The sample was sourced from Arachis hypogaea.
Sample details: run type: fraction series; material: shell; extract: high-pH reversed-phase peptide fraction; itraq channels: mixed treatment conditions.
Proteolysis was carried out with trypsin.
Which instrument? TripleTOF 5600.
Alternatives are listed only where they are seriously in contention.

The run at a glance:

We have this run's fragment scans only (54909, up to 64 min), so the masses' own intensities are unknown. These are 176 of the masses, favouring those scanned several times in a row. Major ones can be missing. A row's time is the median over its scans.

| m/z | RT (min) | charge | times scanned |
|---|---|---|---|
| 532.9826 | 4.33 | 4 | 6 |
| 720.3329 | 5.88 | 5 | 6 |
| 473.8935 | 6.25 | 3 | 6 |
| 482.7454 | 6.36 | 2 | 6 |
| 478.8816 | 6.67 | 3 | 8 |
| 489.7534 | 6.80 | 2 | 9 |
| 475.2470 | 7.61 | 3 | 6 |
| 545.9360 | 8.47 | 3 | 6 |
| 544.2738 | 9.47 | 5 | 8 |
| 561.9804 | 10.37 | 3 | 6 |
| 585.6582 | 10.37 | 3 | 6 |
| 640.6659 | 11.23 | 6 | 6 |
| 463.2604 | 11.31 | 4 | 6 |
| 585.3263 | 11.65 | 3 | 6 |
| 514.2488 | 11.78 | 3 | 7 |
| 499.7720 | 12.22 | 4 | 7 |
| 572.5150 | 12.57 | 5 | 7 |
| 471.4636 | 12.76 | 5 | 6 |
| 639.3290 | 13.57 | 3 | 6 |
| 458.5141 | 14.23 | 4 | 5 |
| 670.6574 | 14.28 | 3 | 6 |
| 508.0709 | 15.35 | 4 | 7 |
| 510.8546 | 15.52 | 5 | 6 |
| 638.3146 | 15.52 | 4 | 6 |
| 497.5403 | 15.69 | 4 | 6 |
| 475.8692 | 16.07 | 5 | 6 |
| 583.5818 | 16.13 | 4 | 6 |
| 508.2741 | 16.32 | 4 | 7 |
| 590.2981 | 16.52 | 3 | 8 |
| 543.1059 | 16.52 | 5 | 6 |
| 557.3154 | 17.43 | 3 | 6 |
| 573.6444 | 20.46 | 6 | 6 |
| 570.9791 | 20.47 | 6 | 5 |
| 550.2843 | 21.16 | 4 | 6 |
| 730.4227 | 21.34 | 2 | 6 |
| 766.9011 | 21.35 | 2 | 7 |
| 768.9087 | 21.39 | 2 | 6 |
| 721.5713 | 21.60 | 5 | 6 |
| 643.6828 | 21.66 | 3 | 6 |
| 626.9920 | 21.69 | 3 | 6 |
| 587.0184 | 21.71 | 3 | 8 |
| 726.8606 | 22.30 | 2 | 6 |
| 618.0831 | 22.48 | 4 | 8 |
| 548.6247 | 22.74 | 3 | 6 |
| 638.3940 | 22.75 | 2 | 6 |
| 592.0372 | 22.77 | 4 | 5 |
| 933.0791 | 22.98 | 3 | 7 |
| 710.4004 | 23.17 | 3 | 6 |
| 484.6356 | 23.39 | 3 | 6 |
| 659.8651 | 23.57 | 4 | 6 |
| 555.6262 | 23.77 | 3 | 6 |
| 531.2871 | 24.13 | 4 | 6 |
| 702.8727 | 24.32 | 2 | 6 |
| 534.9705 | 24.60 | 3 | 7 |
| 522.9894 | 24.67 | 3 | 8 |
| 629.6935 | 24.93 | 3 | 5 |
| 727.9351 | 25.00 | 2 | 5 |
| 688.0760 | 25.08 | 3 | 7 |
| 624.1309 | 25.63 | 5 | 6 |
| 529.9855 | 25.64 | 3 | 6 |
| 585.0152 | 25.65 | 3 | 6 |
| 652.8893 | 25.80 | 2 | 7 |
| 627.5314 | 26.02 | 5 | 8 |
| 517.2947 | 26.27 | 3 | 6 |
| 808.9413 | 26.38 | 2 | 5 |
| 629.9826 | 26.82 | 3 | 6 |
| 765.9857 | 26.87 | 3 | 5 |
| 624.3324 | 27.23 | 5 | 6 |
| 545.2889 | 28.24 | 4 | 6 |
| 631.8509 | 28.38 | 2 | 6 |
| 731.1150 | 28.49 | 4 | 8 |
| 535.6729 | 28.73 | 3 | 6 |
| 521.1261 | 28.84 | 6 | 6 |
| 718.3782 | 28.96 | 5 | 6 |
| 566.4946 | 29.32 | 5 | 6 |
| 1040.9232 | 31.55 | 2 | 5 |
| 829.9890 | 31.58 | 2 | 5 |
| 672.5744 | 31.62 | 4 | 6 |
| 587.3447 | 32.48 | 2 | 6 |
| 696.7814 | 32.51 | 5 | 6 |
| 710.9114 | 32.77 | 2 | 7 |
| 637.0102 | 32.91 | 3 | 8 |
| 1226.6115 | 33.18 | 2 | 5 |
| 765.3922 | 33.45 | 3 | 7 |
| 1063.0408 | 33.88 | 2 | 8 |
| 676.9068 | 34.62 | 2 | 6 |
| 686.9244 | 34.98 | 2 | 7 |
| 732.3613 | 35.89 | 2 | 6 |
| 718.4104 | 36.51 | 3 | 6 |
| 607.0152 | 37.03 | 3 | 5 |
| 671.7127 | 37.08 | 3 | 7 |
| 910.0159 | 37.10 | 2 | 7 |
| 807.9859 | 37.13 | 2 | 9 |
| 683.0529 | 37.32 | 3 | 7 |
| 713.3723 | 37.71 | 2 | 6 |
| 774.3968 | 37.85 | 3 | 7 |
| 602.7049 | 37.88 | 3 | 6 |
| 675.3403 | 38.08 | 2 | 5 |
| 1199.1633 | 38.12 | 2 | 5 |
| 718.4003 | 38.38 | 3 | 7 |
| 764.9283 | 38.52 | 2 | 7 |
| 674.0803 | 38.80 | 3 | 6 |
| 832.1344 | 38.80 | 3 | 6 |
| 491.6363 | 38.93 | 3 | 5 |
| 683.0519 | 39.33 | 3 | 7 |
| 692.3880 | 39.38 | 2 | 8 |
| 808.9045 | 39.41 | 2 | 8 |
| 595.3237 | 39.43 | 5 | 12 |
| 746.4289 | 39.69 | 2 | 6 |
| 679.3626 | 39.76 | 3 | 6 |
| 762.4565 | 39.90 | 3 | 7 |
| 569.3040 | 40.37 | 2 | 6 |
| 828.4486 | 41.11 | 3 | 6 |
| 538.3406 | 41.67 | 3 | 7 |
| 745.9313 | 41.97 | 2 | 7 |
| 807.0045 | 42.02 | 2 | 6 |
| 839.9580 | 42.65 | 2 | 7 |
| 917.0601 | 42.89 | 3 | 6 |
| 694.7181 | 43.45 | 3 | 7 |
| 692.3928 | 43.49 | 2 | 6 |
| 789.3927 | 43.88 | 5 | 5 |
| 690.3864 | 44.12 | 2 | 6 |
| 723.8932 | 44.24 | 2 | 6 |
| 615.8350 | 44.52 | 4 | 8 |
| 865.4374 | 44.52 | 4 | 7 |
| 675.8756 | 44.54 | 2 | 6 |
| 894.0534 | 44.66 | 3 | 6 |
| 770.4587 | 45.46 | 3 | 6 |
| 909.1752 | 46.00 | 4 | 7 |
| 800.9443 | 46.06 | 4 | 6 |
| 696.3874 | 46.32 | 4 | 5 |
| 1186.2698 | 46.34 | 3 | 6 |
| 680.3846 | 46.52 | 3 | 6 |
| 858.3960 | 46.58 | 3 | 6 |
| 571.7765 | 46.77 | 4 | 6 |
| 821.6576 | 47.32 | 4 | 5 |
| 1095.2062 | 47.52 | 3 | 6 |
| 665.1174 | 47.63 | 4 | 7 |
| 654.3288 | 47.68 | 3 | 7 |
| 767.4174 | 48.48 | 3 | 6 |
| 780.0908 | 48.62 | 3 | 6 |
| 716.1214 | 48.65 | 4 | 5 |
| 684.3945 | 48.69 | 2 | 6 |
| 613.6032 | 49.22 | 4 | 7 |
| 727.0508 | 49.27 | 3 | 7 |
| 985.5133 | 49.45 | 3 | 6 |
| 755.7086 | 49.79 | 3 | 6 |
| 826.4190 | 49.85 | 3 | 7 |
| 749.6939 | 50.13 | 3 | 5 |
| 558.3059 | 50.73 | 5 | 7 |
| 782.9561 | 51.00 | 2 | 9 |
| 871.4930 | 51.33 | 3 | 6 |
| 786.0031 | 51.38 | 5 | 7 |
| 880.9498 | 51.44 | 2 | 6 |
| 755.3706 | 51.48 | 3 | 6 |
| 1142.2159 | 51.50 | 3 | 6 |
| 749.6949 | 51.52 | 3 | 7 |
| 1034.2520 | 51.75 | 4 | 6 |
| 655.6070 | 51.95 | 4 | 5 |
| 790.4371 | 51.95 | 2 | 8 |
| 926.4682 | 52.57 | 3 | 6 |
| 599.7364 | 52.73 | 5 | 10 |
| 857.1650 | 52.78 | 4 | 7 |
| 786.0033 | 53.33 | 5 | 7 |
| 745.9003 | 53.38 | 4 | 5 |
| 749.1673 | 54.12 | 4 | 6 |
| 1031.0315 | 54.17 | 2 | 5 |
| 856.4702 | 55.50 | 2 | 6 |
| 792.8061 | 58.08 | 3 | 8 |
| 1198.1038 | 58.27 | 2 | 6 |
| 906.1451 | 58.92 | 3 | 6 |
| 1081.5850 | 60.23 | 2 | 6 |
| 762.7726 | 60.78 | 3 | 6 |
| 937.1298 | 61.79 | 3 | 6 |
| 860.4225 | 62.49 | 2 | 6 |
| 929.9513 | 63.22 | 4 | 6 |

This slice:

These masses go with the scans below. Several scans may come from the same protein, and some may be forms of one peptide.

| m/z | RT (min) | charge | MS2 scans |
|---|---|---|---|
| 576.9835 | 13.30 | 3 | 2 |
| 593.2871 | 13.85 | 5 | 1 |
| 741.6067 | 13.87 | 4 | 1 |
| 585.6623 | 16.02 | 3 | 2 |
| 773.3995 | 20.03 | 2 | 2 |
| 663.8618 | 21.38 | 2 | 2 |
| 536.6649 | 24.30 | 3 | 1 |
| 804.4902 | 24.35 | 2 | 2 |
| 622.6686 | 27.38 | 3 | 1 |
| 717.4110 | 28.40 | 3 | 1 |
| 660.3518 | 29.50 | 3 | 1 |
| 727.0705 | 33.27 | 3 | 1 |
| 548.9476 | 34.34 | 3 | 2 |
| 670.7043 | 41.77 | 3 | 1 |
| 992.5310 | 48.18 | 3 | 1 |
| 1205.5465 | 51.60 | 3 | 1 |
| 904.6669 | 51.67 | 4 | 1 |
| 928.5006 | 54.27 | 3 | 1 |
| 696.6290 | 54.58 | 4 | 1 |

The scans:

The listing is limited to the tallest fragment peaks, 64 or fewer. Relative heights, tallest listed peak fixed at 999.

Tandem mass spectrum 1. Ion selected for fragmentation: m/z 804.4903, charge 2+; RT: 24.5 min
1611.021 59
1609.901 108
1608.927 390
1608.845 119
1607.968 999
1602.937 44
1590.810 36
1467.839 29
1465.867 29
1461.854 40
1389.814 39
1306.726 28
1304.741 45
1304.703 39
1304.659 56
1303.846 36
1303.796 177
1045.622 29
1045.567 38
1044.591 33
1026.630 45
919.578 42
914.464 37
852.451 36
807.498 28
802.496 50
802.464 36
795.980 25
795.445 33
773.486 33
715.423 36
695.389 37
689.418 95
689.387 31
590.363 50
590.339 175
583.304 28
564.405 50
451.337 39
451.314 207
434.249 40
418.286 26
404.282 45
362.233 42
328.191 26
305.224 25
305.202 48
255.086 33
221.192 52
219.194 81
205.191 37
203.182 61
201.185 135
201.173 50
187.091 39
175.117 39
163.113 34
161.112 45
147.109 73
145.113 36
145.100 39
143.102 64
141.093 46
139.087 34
Explained peaks: {"y1": 451.31, "y2": 564.41, "y5": 919.58, "b1": 362.23, "b3": 590.34, "b4": 689.42, "b5": 802.50, "b7": 1044.59, "precursor-NH3++": 795.98}
ID: (itraq8)-GLDVINQIK(itraq8)
Assignment confidence: confident, 99%

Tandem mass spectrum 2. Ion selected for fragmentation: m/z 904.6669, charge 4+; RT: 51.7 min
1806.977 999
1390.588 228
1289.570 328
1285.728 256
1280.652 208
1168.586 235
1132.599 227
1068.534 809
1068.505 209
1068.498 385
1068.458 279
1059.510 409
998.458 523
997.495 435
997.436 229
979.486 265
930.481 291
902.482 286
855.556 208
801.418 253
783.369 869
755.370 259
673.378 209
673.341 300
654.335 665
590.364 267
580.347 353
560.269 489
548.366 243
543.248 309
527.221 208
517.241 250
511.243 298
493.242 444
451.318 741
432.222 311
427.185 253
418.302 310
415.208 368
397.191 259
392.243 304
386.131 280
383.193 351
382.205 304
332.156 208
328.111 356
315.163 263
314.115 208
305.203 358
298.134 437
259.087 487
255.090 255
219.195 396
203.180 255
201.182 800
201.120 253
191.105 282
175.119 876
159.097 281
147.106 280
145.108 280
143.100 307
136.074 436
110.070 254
Explained peaks: {"y1": 175.12, "y3": 432.22, "y4": 560.27, "y6": 801.42, "y7": 930.48, "y8": 1059.51, "y10": 1289.57, "y11": 1390.59, "b1": 392.24, "b3": 654.34, "b4": 783.37, "b6": 997.50, "b7": 1068.51, "b9": 1280.65, "y4-NH3": 543.25, "b6-H2O": 979.49, "internal-SNI": 315.16}
ID: (itraq8)-SFDEVDAIVASDSNIIEDTDDEEQLQQER as its M+1 isotope
Assignment confidence: fairly confident, 90%
Also possible: (itraq8)-SFDEVDAIVASDSN(deam)IIEDTDDEEQLQQER, doubtful, 5%
Either deamidation, or the instrument picked a heavier isotope.

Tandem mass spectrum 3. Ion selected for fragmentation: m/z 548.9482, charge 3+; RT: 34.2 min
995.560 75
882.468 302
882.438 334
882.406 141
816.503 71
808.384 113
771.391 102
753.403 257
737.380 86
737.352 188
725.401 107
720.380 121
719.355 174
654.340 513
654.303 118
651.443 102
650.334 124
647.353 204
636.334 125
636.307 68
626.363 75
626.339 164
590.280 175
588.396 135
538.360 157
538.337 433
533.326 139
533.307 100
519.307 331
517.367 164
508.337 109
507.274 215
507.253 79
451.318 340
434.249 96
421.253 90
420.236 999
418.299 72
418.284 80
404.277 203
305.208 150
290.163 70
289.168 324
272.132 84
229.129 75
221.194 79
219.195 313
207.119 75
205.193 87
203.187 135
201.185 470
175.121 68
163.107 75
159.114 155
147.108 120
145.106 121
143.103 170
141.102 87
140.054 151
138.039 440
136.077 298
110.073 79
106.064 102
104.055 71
Explained peaks: {"y1": 175.12, "y2": 289.17, "y5": 590.28, "y6": 737.35, "y7": 808.38, "b1": 420.24, "b2": 519.31, "b4": 737.38, "y2-NH3": 272.13, "y6-H2O": 719.36, "imm M": 104.06}
ID: (itraq8)-DVMSVAFSVDNR as its M+1 isotope
Assignment confidence: fairly confident, 85%

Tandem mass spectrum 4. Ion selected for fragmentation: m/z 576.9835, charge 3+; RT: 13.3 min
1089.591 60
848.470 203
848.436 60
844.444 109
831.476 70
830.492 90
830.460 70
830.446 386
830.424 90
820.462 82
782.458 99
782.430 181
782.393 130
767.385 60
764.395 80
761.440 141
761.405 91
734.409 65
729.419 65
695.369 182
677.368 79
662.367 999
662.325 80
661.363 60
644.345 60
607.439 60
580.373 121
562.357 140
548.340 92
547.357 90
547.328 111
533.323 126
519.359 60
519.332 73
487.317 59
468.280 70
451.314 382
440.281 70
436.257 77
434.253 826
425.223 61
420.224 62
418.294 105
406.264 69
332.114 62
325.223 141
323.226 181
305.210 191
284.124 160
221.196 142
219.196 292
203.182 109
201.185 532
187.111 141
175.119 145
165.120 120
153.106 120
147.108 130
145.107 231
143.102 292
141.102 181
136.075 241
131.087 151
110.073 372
Explained peaks: {"y1": 451.31, "y4": 782.43, "b1": 434.25, "b3": 662.37, "b4": 761.44, "b5": 848.47, "y2-H2O": 562.36, "y3-H2O": 677.37, "y4-H2O": 764.40, "b3-H2O": 644.35, "b5-H2O": 830.46, "a1": 406.26}
ID: (itraq8)-EIDVSVSDEK(itraq8)
Assignment confidence: confident, 98%

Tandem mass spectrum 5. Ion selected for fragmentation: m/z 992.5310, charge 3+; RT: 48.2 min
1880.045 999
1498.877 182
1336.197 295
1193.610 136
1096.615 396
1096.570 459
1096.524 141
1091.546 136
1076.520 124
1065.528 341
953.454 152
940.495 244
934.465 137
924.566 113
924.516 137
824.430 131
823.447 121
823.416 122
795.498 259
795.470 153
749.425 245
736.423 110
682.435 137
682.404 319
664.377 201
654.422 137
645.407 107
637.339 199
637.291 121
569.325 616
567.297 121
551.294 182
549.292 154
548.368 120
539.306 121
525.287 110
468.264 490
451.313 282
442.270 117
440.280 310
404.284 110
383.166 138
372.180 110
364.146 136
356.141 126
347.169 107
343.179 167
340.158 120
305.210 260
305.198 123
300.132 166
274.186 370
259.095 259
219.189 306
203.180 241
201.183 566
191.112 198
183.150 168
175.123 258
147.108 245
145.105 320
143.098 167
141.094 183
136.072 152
Explained peaks: {"y2": 274.19, "y5": 637.34, "y7": 823.42, "y10++": 749.43, "y14": 1880.05, "b2": 569.33, "b3": 682.40, "b4": 795.50, "b5": 924.52, "b7": 1096.57, "y8-H2O": 934.47, "a1": 440.28, "a3": 654.42, "internal-AYE": 364.15, "intact tag": 305.21}
ID: (itraq8)-YTLIEGDPLGDK(itraq8)LESVAYEVR
Assignment confidence: fairly confident, 90%

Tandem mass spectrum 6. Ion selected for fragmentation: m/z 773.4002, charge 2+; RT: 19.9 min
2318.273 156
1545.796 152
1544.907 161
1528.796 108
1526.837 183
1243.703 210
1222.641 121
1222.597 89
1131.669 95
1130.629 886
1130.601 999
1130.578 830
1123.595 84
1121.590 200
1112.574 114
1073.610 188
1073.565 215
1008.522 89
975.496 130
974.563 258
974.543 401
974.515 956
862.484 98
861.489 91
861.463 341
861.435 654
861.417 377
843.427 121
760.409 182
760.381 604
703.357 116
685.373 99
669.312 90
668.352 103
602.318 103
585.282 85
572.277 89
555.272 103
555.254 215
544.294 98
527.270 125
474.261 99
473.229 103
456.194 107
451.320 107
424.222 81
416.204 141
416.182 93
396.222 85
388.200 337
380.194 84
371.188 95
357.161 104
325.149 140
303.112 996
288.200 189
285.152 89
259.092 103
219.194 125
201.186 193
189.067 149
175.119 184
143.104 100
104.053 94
Explained peaks: {"y1": 175.12, "y2": 288.20, "y4": 474.26, "y5": 602.32, "y6": 703.36, "y7": 760.38, "y8": 861.44, "y9": 974.52, "y10": 1073.61, "y11": 1130.63, "y12": 1243.70, "b2": 189.07, "b3": 303.11, "b4": 416.20, "b6": 572.28, "b7": 685.37, "b9": 843.43, "y5-NH3": 585.28, "y11-H2O": 1112.57, "b5-NH3": 456.19, "b6-NH3": 555.25, "b7-NH3": 668.35, "a4": 388.20, "precursor": 1545.80, "internal-GNI": 285.15, "imm M": 104.05}
ID: MGNIGVLTGTQGEIR
Assignment confidence: confident, 99%

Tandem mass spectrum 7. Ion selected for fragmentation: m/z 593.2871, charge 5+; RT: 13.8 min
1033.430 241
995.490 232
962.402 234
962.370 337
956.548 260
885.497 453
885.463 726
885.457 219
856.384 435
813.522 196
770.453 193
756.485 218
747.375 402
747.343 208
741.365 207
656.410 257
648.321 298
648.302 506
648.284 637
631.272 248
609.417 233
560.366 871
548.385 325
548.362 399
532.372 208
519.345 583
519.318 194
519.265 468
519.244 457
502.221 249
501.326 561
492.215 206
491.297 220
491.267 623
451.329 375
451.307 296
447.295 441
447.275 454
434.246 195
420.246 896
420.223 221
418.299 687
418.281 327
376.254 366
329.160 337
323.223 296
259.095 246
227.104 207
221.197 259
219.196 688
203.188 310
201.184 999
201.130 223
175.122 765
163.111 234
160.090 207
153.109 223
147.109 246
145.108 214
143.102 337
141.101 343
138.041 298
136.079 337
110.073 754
Explained peaks: {"y1": 175.12, "y4": 519.24, "y5": 648.30, "y6": 747.38, "b1": 418.30, "b2": 519.35, "b3": 656.41, "b4": 770.45, "b5": 885.46, "y4-NH3": 502.22, "y5-NH3": 631.27, "b2-H2O": 501.33, "b5-H2O++": 434.25, "imm H": 110.07, "imm Y": 136.08}
ID: (itraq8)-LTHNDVPEEDRYGNATVVENTER
Assignment confidence: fairly confident, 90%

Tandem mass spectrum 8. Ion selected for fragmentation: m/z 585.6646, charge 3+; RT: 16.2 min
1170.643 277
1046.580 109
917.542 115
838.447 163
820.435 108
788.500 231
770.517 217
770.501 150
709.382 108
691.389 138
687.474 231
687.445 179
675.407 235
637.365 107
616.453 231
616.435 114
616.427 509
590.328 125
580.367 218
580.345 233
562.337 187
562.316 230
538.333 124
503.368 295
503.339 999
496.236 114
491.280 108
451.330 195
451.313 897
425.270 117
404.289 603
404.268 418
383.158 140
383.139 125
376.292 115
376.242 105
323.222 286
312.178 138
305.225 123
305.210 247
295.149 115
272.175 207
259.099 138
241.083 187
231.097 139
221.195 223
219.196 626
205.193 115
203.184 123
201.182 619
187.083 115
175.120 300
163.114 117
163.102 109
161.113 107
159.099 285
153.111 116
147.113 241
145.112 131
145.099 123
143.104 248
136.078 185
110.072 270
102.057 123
Explained peaks: {"y1": 451.31, "y2": 580.37, "y4": 838.45, "b1": 404.29, "b3": 616.44, "b4": 687.47, "y3-H2O": 691.39, "y4-H2O": 820.44, "b5-H2O": 770.50, "a1": 376.29, "imm E": 102.06}
ID: (itraq8)-VVLATEEEEK(itraq8)
Assignment confidence: confident, 99%

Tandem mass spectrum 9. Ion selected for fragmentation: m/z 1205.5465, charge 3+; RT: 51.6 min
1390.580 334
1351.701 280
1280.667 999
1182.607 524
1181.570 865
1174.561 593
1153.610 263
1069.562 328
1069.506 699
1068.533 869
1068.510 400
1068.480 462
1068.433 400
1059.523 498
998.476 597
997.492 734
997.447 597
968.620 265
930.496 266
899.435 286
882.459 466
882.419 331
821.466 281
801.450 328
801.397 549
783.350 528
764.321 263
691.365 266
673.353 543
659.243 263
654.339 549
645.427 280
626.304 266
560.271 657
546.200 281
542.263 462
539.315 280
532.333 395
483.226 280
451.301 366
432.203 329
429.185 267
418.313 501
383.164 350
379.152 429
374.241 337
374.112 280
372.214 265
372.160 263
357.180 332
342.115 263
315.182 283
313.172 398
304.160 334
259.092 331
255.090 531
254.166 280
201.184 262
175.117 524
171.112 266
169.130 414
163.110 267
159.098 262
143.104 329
Explained peaks: {"y1": 175.12, "y2": 304.16, "y4": 560.27, "y5": 673.35, "y8": 1059.52, "b2": 539.32, "b3": 654.34, "b5": 882.46, "b6": 997.49, "b7": 1068.51, "b9": 1280.67, "b10": 1351.70, "y4-H2O": 542.26}
ID: (itraq8)-SFDEVDAIVASDSNIIEDTDDEEQLQQER
Assignment confidence: fairly confident, 90%

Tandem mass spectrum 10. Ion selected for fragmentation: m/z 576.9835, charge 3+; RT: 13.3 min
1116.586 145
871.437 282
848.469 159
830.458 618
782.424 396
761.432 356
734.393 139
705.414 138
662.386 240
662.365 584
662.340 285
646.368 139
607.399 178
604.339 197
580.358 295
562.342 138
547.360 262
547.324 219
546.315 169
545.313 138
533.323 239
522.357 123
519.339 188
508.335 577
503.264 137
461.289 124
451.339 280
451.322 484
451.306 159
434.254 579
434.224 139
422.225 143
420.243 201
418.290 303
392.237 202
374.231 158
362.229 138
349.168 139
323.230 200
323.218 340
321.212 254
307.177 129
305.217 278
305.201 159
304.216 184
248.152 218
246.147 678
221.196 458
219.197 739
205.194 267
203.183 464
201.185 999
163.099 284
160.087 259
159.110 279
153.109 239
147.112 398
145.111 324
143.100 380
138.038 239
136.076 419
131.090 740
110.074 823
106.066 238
The same precursor as scan 4 and at about the same time. The peaks in common include that scan's b1, b3, b4, b5, y1 and y4.
Explained peaks: {"y1": 451.32, "y2": 580.36, "y4": 782.42, "b1": 434.25, "b3": 662.37, "b4": 761.43, "b5": 848.47, "y2-H2O": 562.34, "b5-H2O": 830.46, "a2": 519.34}
ID: (itraq8)-EIDVSVSDEK(itraq8)
Assignment confidence: confident, 99%

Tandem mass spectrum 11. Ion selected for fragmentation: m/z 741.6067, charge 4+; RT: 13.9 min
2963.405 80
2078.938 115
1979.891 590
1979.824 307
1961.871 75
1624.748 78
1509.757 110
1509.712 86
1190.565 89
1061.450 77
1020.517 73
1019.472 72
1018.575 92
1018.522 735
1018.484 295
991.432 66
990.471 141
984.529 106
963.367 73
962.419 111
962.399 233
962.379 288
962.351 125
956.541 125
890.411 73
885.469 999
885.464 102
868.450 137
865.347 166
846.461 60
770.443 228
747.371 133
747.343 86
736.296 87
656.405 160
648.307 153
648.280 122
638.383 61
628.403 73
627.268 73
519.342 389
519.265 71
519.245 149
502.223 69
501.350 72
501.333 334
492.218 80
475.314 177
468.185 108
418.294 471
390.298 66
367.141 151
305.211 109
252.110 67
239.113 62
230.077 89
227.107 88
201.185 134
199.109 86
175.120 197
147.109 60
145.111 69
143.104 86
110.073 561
Compared with scan 7, this peptide measures about 1.00 Da heavier. Recurring here: that scan's b2, b3, b4, b5, y1, y4, y5 and y6.
Explained peaks: {"y1": 175.12, "y4": 519.25, "y5": 648.31, "y6": 747.37, "y9": 1018.52, "y11": 1190.57, "y13": 1509.71, "y14": 1624.75, "y17": 1979.89, "y18": 2078.94, "b1": 418.29, "b2": 519.34, "b3": 656.41, "b4": 770.44, "b5": 885.47, "b6": 984.53, "y4-NH3": 502.22, "y17-H2O": 1961.87, "b2-H2O": 501.33, "b3-H2O": 638.38, "b5-NH3": 868.45, "a1": 390.30, "a3": 628.40, "a6": 956.54, "precursor": 2963.41, "internal-ND": 230.08, "internal-TH": 239.11, "internal-HN": 252.11, "internal-THND": 468.19, "internal-DRYG": 492.22, "internal-PEEDR": 627.27, "imm H": 110.07, "intact tag": 305.21}
ID: (itraq8)-LTHNDVPEEDRYGN(deam)ATVVENTER
Assignment confidence: fairly confident, 95%

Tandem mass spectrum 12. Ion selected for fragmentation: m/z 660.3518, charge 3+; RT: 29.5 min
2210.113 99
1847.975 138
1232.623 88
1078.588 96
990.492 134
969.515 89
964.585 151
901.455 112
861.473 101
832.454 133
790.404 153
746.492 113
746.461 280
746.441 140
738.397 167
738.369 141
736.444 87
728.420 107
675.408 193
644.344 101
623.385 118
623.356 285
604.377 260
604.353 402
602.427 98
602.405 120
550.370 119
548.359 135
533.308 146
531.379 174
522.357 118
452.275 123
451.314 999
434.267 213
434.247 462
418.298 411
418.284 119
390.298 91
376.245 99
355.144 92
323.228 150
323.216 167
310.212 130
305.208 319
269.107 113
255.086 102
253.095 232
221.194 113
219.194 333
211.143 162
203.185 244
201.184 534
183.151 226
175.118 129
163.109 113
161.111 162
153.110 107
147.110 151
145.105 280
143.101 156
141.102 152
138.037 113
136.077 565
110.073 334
Explained peaks: {"y1": 451.31, "y3": 623.36, "y4": 738.40, "y5": 901.46, "b1": 418.30, "b2": 531.38, "b3": 602.43, "b5": 746.46, "b7": 964.59, "a1": 390.30, "imm Y": 136.08}
ID: (itraq8)-LLASGFANYDGDK(itraq8)
Assignment confidence: confident, 99%

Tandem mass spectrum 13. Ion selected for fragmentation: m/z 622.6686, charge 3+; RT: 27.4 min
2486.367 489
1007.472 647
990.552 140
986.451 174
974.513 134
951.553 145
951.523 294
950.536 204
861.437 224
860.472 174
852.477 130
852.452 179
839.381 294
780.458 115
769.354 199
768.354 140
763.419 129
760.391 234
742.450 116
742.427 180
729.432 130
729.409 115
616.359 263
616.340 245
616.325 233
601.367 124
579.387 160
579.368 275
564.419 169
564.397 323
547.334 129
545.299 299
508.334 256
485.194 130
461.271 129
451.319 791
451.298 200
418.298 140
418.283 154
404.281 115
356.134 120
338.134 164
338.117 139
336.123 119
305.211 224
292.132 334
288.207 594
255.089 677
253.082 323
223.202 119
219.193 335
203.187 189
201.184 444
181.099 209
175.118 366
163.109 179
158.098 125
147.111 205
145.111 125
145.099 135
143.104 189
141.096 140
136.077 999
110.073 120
Compared with scan 6, the neutral mass is about 320.20 Da heavier. Shared peaks include that scan's y1, y2, y7, y8 and y9.
Explained peaks: {"y1": 175.12, "y2": 288.21, "y7": 760.39, "y8": 861.44, "y9": 974.51, "intact tag": 305.21}
ID: (itraq8)-M(ox)GNIGVLTGTQGEIR
Assignment confidence: fairly confident, 90%

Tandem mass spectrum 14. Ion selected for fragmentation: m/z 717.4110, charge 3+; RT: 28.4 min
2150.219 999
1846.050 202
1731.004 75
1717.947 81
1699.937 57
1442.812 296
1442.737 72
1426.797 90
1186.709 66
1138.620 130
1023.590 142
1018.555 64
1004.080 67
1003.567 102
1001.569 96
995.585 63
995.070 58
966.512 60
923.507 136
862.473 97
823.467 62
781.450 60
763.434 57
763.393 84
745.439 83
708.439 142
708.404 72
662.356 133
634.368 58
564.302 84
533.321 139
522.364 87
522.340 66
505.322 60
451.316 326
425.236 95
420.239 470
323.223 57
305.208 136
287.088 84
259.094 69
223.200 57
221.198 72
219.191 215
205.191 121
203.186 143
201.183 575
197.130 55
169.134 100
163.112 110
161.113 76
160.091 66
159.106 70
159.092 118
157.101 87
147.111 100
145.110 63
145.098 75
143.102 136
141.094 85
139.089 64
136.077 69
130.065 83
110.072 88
Explained peaks: {"y1": 451.32, "y2": 522.36, "y3": 708.44, "y4": 823.47, "y12": 1731.00, "b1": 420.24, "b2": 533.32, "b3": 662.36, "b5": 862.47, "b10": 1442.81, "b12": 1699.94, "b6-NH3": 1001.57, "a2": 505.32, "a3": 634.37, "internal-PVID": 425.24, "imm W": 159.09}
ID: (itraq8)-DLETVRPVIDWAK(itraq8)
Assignment confidence: confident, 99%

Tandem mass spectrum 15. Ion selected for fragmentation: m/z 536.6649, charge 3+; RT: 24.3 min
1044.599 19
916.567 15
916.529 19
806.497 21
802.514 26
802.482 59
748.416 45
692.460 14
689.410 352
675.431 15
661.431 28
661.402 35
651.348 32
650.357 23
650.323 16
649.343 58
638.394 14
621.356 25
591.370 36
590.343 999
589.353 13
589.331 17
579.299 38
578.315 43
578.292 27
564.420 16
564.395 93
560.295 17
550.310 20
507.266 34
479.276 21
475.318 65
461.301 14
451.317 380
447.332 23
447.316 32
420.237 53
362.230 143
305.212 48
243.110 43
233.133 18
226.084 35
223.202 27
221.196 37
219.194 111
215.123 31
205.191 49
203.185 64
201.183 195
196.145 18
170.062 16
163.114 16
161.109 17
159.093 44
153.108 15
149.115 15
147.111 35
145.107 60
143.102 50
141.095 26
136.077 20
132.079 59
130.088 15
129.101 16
The same neutral mass as scan 1, at another charge and at about the same time. The peaks in common include that scan's b1, b3, b4, b5, b7, y1 and y2.
Explained peaks: {"y1": 451.32, "y2": 564.40, "y3": 692.46, "y4": 806.50, "b1": 362.23, "b2": 475.32, "b3": 590.34, "b4": 689.41, "b5": 802.48, "b6": 916.53, "b7": 1044.60, "y3-NH3": 675.43, "a2": 447.32, "intact tag": 305.21}
ID: (itraq8)-GLDVINQIK(itraq8)
Assignment confidence: confident, 99%

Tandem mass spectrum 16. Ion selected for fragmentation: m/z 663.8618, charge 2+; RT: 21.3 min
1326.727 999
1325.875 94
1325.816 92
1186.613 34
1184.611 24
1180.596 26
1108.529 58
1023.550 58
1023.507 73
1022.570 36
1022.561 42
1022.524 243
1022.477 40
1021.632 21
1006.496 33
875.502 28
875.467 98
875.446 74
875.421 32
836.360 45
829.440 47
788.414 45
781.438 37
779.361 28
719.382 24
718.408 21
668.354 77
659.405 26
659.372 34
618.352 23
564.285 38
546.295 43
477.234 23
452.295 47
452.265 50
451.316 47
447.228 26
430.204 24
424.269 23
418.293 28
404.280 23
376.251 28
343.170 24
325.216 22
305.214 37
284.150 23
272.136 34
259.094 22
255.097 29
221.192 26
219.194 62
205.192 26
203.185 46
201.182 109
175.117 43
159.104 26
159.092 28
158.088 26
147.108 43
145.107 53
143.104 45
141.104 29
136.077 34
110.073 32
Explained peaks: {"y1": 175.12, "y5": 447.23, "y6": 546.30, "y7": 659.37, "y8": 788.41, "y9": 875.47, "b3": 668.35, "b4": 781.44, "y1-NH3": 158.09, "y3-NH3": 272.14, "y4-NH3": 343.17, "y5-NH3": 430.20, "precursor": 1326.73}
ID: (itraq8)-FSEIVSAGGR
Assignment confidence: fairly confident, 90%

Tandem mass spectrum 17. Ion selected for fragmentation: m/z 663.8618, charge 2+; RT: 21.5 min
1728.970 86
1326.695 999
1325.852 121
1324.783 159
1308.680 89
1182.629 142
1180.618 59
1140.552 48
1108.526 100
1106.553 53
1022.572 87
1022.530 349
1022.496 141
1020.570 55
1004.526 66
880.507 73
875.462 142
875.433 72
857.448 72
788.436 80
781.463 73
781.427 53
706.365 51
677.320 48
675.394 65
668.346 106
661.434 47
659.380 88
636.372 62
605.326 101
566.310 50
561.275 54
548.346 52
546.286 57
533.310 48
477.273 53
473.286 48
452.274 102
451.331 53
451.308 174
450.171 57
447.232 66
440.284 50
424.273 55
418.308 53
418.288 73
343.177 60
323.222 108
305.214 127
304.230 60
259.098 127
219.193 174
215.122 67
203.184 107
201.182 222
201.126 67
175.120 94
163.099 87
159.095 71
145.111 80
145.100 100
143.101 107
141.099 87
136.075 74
The same precursor as scan 16 and at about the same time. Shared peaks include that scan's b3, b4, y1, y5, y7 and y9.
Explained peaks: {"y1": 175.12, "y5": 447.23, "y7": 659.38, "y8": 788.44, "y9": 875.46, "b1": 452.27, "b3": 668.35, "b4": 781.43, "b5": 880.51, "y4-NH3": 343.18, "y9-H2O": 857.45, "b7-H2O": 1020.57, "intact tag": 305.21}
ID: (itraq8)-FSEIVSAGGR
Assignment confidence: confident, 99%

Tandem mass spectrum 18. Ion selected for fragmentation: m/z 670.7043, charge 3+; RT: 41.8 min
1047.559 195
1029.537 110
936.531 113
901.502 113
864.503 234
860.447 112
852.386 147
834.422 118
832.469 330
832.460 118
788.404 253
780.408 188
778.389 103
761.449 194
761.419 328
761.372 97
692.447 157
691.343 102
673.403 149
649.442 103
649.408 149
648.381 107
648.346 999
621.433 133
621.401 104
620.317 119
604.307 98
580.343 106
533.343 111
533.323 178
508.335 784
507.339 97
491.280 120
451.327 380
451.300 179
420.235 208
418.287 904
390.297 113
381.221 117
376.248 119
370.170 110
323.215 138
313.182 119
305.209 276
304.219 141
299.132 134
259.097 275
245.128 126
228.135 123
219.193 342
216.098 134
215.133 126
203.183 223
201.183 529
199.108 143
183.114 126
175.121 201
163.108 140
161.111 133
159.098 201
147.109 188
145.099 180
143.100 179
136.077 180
Explained peaks: {"y1": 451.33, "y2": 508.34, "y3": 621.43, "y6": 864.50, "b2": 533.32, "b3": 648.35, "b4": 761.45, "b5": 832.47, "b7": 1047.56, "y13-NH3++": 788.40, "b6-H2O": 901.50, "b7-H2O": 1029.54, "a1": 390.30}
ID: (itraq8)-LDDIASQVGDAIGK(itraq8)
Assignment confidence: confident, 99%

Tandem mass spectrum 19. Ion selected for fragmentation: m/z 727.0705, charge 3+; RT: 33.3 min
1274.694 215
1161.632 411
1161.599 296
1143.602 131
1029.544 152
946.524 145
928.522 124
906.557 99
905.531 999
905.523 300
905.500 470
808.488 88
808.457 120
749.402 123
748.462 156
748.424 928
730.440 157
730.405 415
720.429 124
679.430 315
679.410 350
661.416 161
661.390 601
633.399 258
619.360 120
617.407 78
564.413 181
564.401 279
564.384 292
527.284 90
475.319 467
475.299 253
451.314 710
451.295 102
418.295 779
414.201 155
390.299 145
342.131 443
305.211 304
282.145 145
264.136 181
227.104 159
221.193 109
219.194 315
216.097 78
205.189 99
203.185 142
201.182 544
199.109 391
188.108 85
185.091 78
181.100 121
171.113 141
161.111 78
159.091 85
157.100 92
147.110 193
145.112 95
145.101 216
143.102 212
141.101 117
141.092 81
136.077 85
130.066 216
Explained peaks: {"y1": 451.31, "y2": 564.40, "y3": 679.43, "y4": 808.46, "y5": 905.52, "b1": 418.30, "b2": 475.32, "b3": 661.39, "b4": 748.42, "b6": 946.52, "b8": 1161.63, "b9": 1274.69, "y3-H2O": 661.42, "b4-H2O": 730.41, "b6-H2O": 928.52, "b8-H2O": 1143.60, "a1": 390.30, "a3": 633.40, "a4": 720.43, "internal-PT-CO": 171.11, "internal-SP": 185.09, "internal-PT": 199.11, "internal-TN": 216.10, "internal-PED": 342.13, "internal-PTTNL": 527.28, "imm W": 159.09, "intact tag": 305.21}
ID: (itraq8)-LGWSPTTNLPEDLK(itraq8)
Assignment confidence: confident, 99%

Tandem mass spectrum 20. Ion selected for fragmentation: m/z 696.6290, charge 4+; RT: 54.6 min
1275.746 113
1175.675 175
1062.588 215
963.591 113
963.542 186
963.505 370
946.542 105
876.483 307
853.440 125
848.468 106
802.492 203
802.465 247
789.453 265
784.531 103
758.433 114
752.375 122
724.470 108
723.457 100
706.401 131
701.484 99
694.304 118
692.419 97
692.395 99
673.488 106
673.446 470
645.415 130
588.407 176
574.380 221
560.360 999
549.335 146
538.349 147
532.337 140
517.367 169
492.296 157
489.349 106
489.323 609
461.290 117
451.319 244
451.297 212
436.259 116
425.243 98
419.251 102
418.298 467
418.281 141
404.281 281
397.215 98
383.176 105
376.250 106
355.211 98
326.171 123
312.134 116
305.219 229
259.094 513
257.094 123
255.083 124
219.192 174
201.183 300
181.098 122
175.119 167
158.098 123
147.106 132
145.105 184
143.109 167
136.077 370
Explained peaks: {"y1": 175.12, "y4": 492.30, "y6": 692.42, "y7": 789.45, "y8": 876.48, "y9": 963.54, "y10": 1062.59, "y11": 1175.68, "b1": 418.30, "b3": 560.36, "b4": 673.45, "b5": 802.49, "imm Y": 136.08}
ID: (itraq8)-LAALEASGNNTYVLVSSPTVGLFR
Assignment confidence: confident, 99%

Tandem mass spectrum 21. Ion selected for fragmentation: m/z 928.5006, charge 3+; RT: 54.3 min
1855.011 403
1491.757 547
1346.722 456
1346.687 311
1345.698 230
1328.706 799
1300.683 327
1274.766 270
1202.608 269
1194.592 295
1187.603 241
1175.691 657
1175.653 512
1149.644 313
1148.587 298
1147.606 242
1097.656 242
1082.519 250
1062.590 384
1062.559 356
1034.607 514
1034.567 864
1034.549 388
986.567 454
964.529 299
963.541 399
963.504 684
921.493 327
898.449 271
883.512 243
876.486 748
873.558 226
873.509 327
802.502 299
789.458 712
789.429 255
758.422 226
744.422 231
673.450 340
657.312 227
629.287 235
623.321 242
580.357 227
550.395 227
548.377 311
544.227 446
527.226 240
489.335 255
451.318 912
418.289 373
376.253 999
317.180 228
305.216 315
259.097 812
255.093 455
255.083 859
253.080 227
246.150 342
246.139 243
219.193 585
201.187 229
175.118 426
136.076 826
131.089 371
Same neutral mass as scan 20, at another charge and at about the same time. Recurring here: scan 20's b4, b5, y1, y7, y8, y9, y10 and y11.
Explained peaks: {"y1": 175.12, "y7": 789.46, "y8": 876.49, "y9": 963.54, "y10": 1062.59, "y11": 1175.69, "y12": 1274.77, "b1": 418.29, "b2": 489.34, "b4": 673.45, "b5": 802.50, "b11": 1346.72, "b11-H2O": 1328.71, "b12-H2O": 1491.76, "imm Y": 136.08}
ID: (itraq8)-LAALEASGNNTYVLVSSPTVGLFR
Assignment confidence: confident, 99%

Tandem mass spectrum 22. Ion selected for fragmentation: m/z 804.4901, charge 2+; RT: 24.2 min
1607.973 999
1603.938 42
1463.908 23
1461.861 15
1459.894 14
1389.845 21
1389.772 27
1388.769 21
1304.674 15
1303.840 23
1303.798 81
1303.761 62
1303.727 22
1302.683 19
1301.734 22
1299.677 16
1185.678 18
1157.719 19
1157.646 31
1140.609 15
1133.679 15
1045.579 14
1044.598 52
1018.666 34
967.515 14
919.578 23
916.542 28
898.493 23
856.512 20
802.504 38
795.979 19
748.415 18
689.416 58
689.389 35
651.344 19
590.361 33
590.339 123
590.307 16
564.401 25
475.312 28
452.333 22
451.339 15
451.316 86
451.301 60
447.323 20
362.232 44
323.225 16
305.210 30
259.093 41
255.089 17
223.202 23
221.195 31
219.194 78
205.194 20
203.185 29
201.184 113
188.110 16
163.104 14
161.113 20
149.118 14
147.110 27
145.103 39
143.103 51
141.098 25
The same precursor as scan 1 and at about the same time. Shared peaks include that scan's b1, b3, b4, b5, b7, y1, y2 and y5.
Explained peaks: {"y1": 451.32, "y2": 564.40, "y5": 919.58, "y6": 1018.67, "y7": 1133.68, "b1": 362.23, "b2": 475.31, "b3": 590.34, "b4": 689.42, "b5": 802.50, "b6": 916.54, "b7": 1044.60, "a2": 447.32, "precursor-NH3++": 795.98, "intact tag": 305.21}
ID: (itraq8)-GLDVINQIK(itraq8)
Assignment confidence: confident, 99%

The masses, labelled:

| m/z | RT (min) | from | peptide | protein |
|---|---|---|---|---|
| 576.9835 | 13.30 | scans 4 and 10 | (itraq8)-EIDVSVSDEK(itraq8) | AIG1-type G domain-containing protein (A0A444ZX02) |
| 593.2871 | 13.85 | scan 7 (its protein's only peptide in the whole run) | (itraq8)-LTHNDVPEEDRYGNATVVENTER | Activator of Hsp90 ATPase AHSA1-like N-terminal domain-containing protein (A0A444YH54) (rests on one peptide) |
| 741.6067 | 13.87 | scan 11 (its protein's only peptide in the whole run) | (itraq8)-LTHNDVPEEDRYGN(deam)ATVVENTER | Activator of Hsp90 ATPase AHSA1-like N-terminal domain-containing protein (A0A444YH54) (rests on one peptide) |
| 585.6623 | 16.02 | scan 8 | (itraq8)-VVLATEEEEK(itraq8) | AIG1-type G domain-containing protein (A0A444ZX02) |
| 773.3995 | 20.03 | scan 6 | MGNIGVLTGTQGEIR | peroxidase (A0A445DIV1) |
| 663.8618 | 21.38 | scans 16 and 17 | (itraq8)-FSEIVSAGGR | NAD-dependent epimerase/dehydratase domain-containing protein (A0A445EEZ5) |
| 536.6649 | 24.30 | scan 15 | (itraq8)-GLDVINQIK(itraq8) | peroxidase (A0A445DIV1) |
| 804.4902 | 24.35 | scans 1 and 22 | (itraq8)-GLDVINQIK(itraq8) | peroxidase (A0A445DIV1) |
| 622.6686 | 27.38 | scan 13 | (itraq8)-M(ox)GNIGVLTGTQGEIR | peroxidase (A0A445DIV1) |
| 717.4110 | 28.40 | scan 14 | (itraq8)-DLETVRPVIDWAK(itraq8) | NAD-dependent epimerase/dehydratase domain-containing protein (A0A445EEZ5) |
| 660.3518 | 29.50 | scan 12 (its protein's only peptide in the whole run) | (itraq8)-LLASGFANYDGDK(itraq8) | Cytochrome P450 (A0A445C6H1) (rests on one peptide) |
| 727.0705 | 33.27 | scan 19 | (itraq8)-LGWSPTTNLPEDLK(itraq8) | NAD-dependent epimerase/dehydratase domain-containing protein (A0A445EEZ5) |
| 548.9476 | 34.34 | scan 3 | (itraq8)-DVMSVAFSVDNR as its M+1 isotope | Uncharacterized protein (A0A444Z0X7) |
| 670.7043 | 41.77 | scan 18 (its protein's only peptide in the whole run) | (itraq8)-LDDIASQVGDAIGK(itraq8) | non-specific serine/threonine protein kinase (A0A445BGR9) (rests on one peptide) |
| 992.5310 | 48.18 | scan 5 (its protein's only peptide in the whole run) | (itraq8)-YTLIEGDPLGDK(itraq8)LESVAYEVR | Bet v I/Major latex protein domain-containing protein (A0A445ELV4) (rests on one peptide) |
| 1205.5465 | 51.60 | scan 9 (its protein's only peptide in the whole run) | (itraq8)-SFDEVDAIVASDSNIIEDTDDEEQLQQER | Uncharacterized protein (A0A445AM86) (rests on one peptide) |
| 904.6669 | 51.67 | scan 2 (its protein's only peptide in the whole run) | (itraq8)-SFDEVDAIVASDSNIIEDTDDEEQLQQER as its M+1 isotope | Uncharacterized protein (A0A445AM86) (rests on one peptide) |
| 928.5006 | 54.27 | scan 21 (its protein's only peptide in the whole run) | (itraq8)-LAALEASGNNTYVLVSSPTVGLFR | Lipoyl-binding domain-containing protein (A0A444X1X5) (rests on one peptide) |
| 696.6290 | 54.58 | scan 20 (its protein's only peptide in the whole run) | (itraq8)-LAALEASGNNTYVLVSSPTVGLFR | Lipoyl-binding domain-containing protein (A0A444X1X5) (rests on one peptide) |

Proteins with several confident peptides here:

- Scans 1, 6, 13, 15 and 22: 2 peptides of peroxidase (Ahy_A04g020868, A0A445DIV1). These scans cover residues 309-323 and 747-755 of its 1189 residues.
- Scans 4, 8 and 10: 2 peptides of AIG1-type G domain-containing protein (Ahy_B03g063372, A0A444ZX02). These scans cover residues 188-197 and 352-361 of its 1219 residues.
- Scans 14, 16, 17 and 19: 3 peptides of NAD-dependent epimerase/dehydratase domain-containing protein (Ahy_A02g008704, A0A445EEZ5). These scans cover residues 134-143, 171-183 and 362-375 of its 409 residues.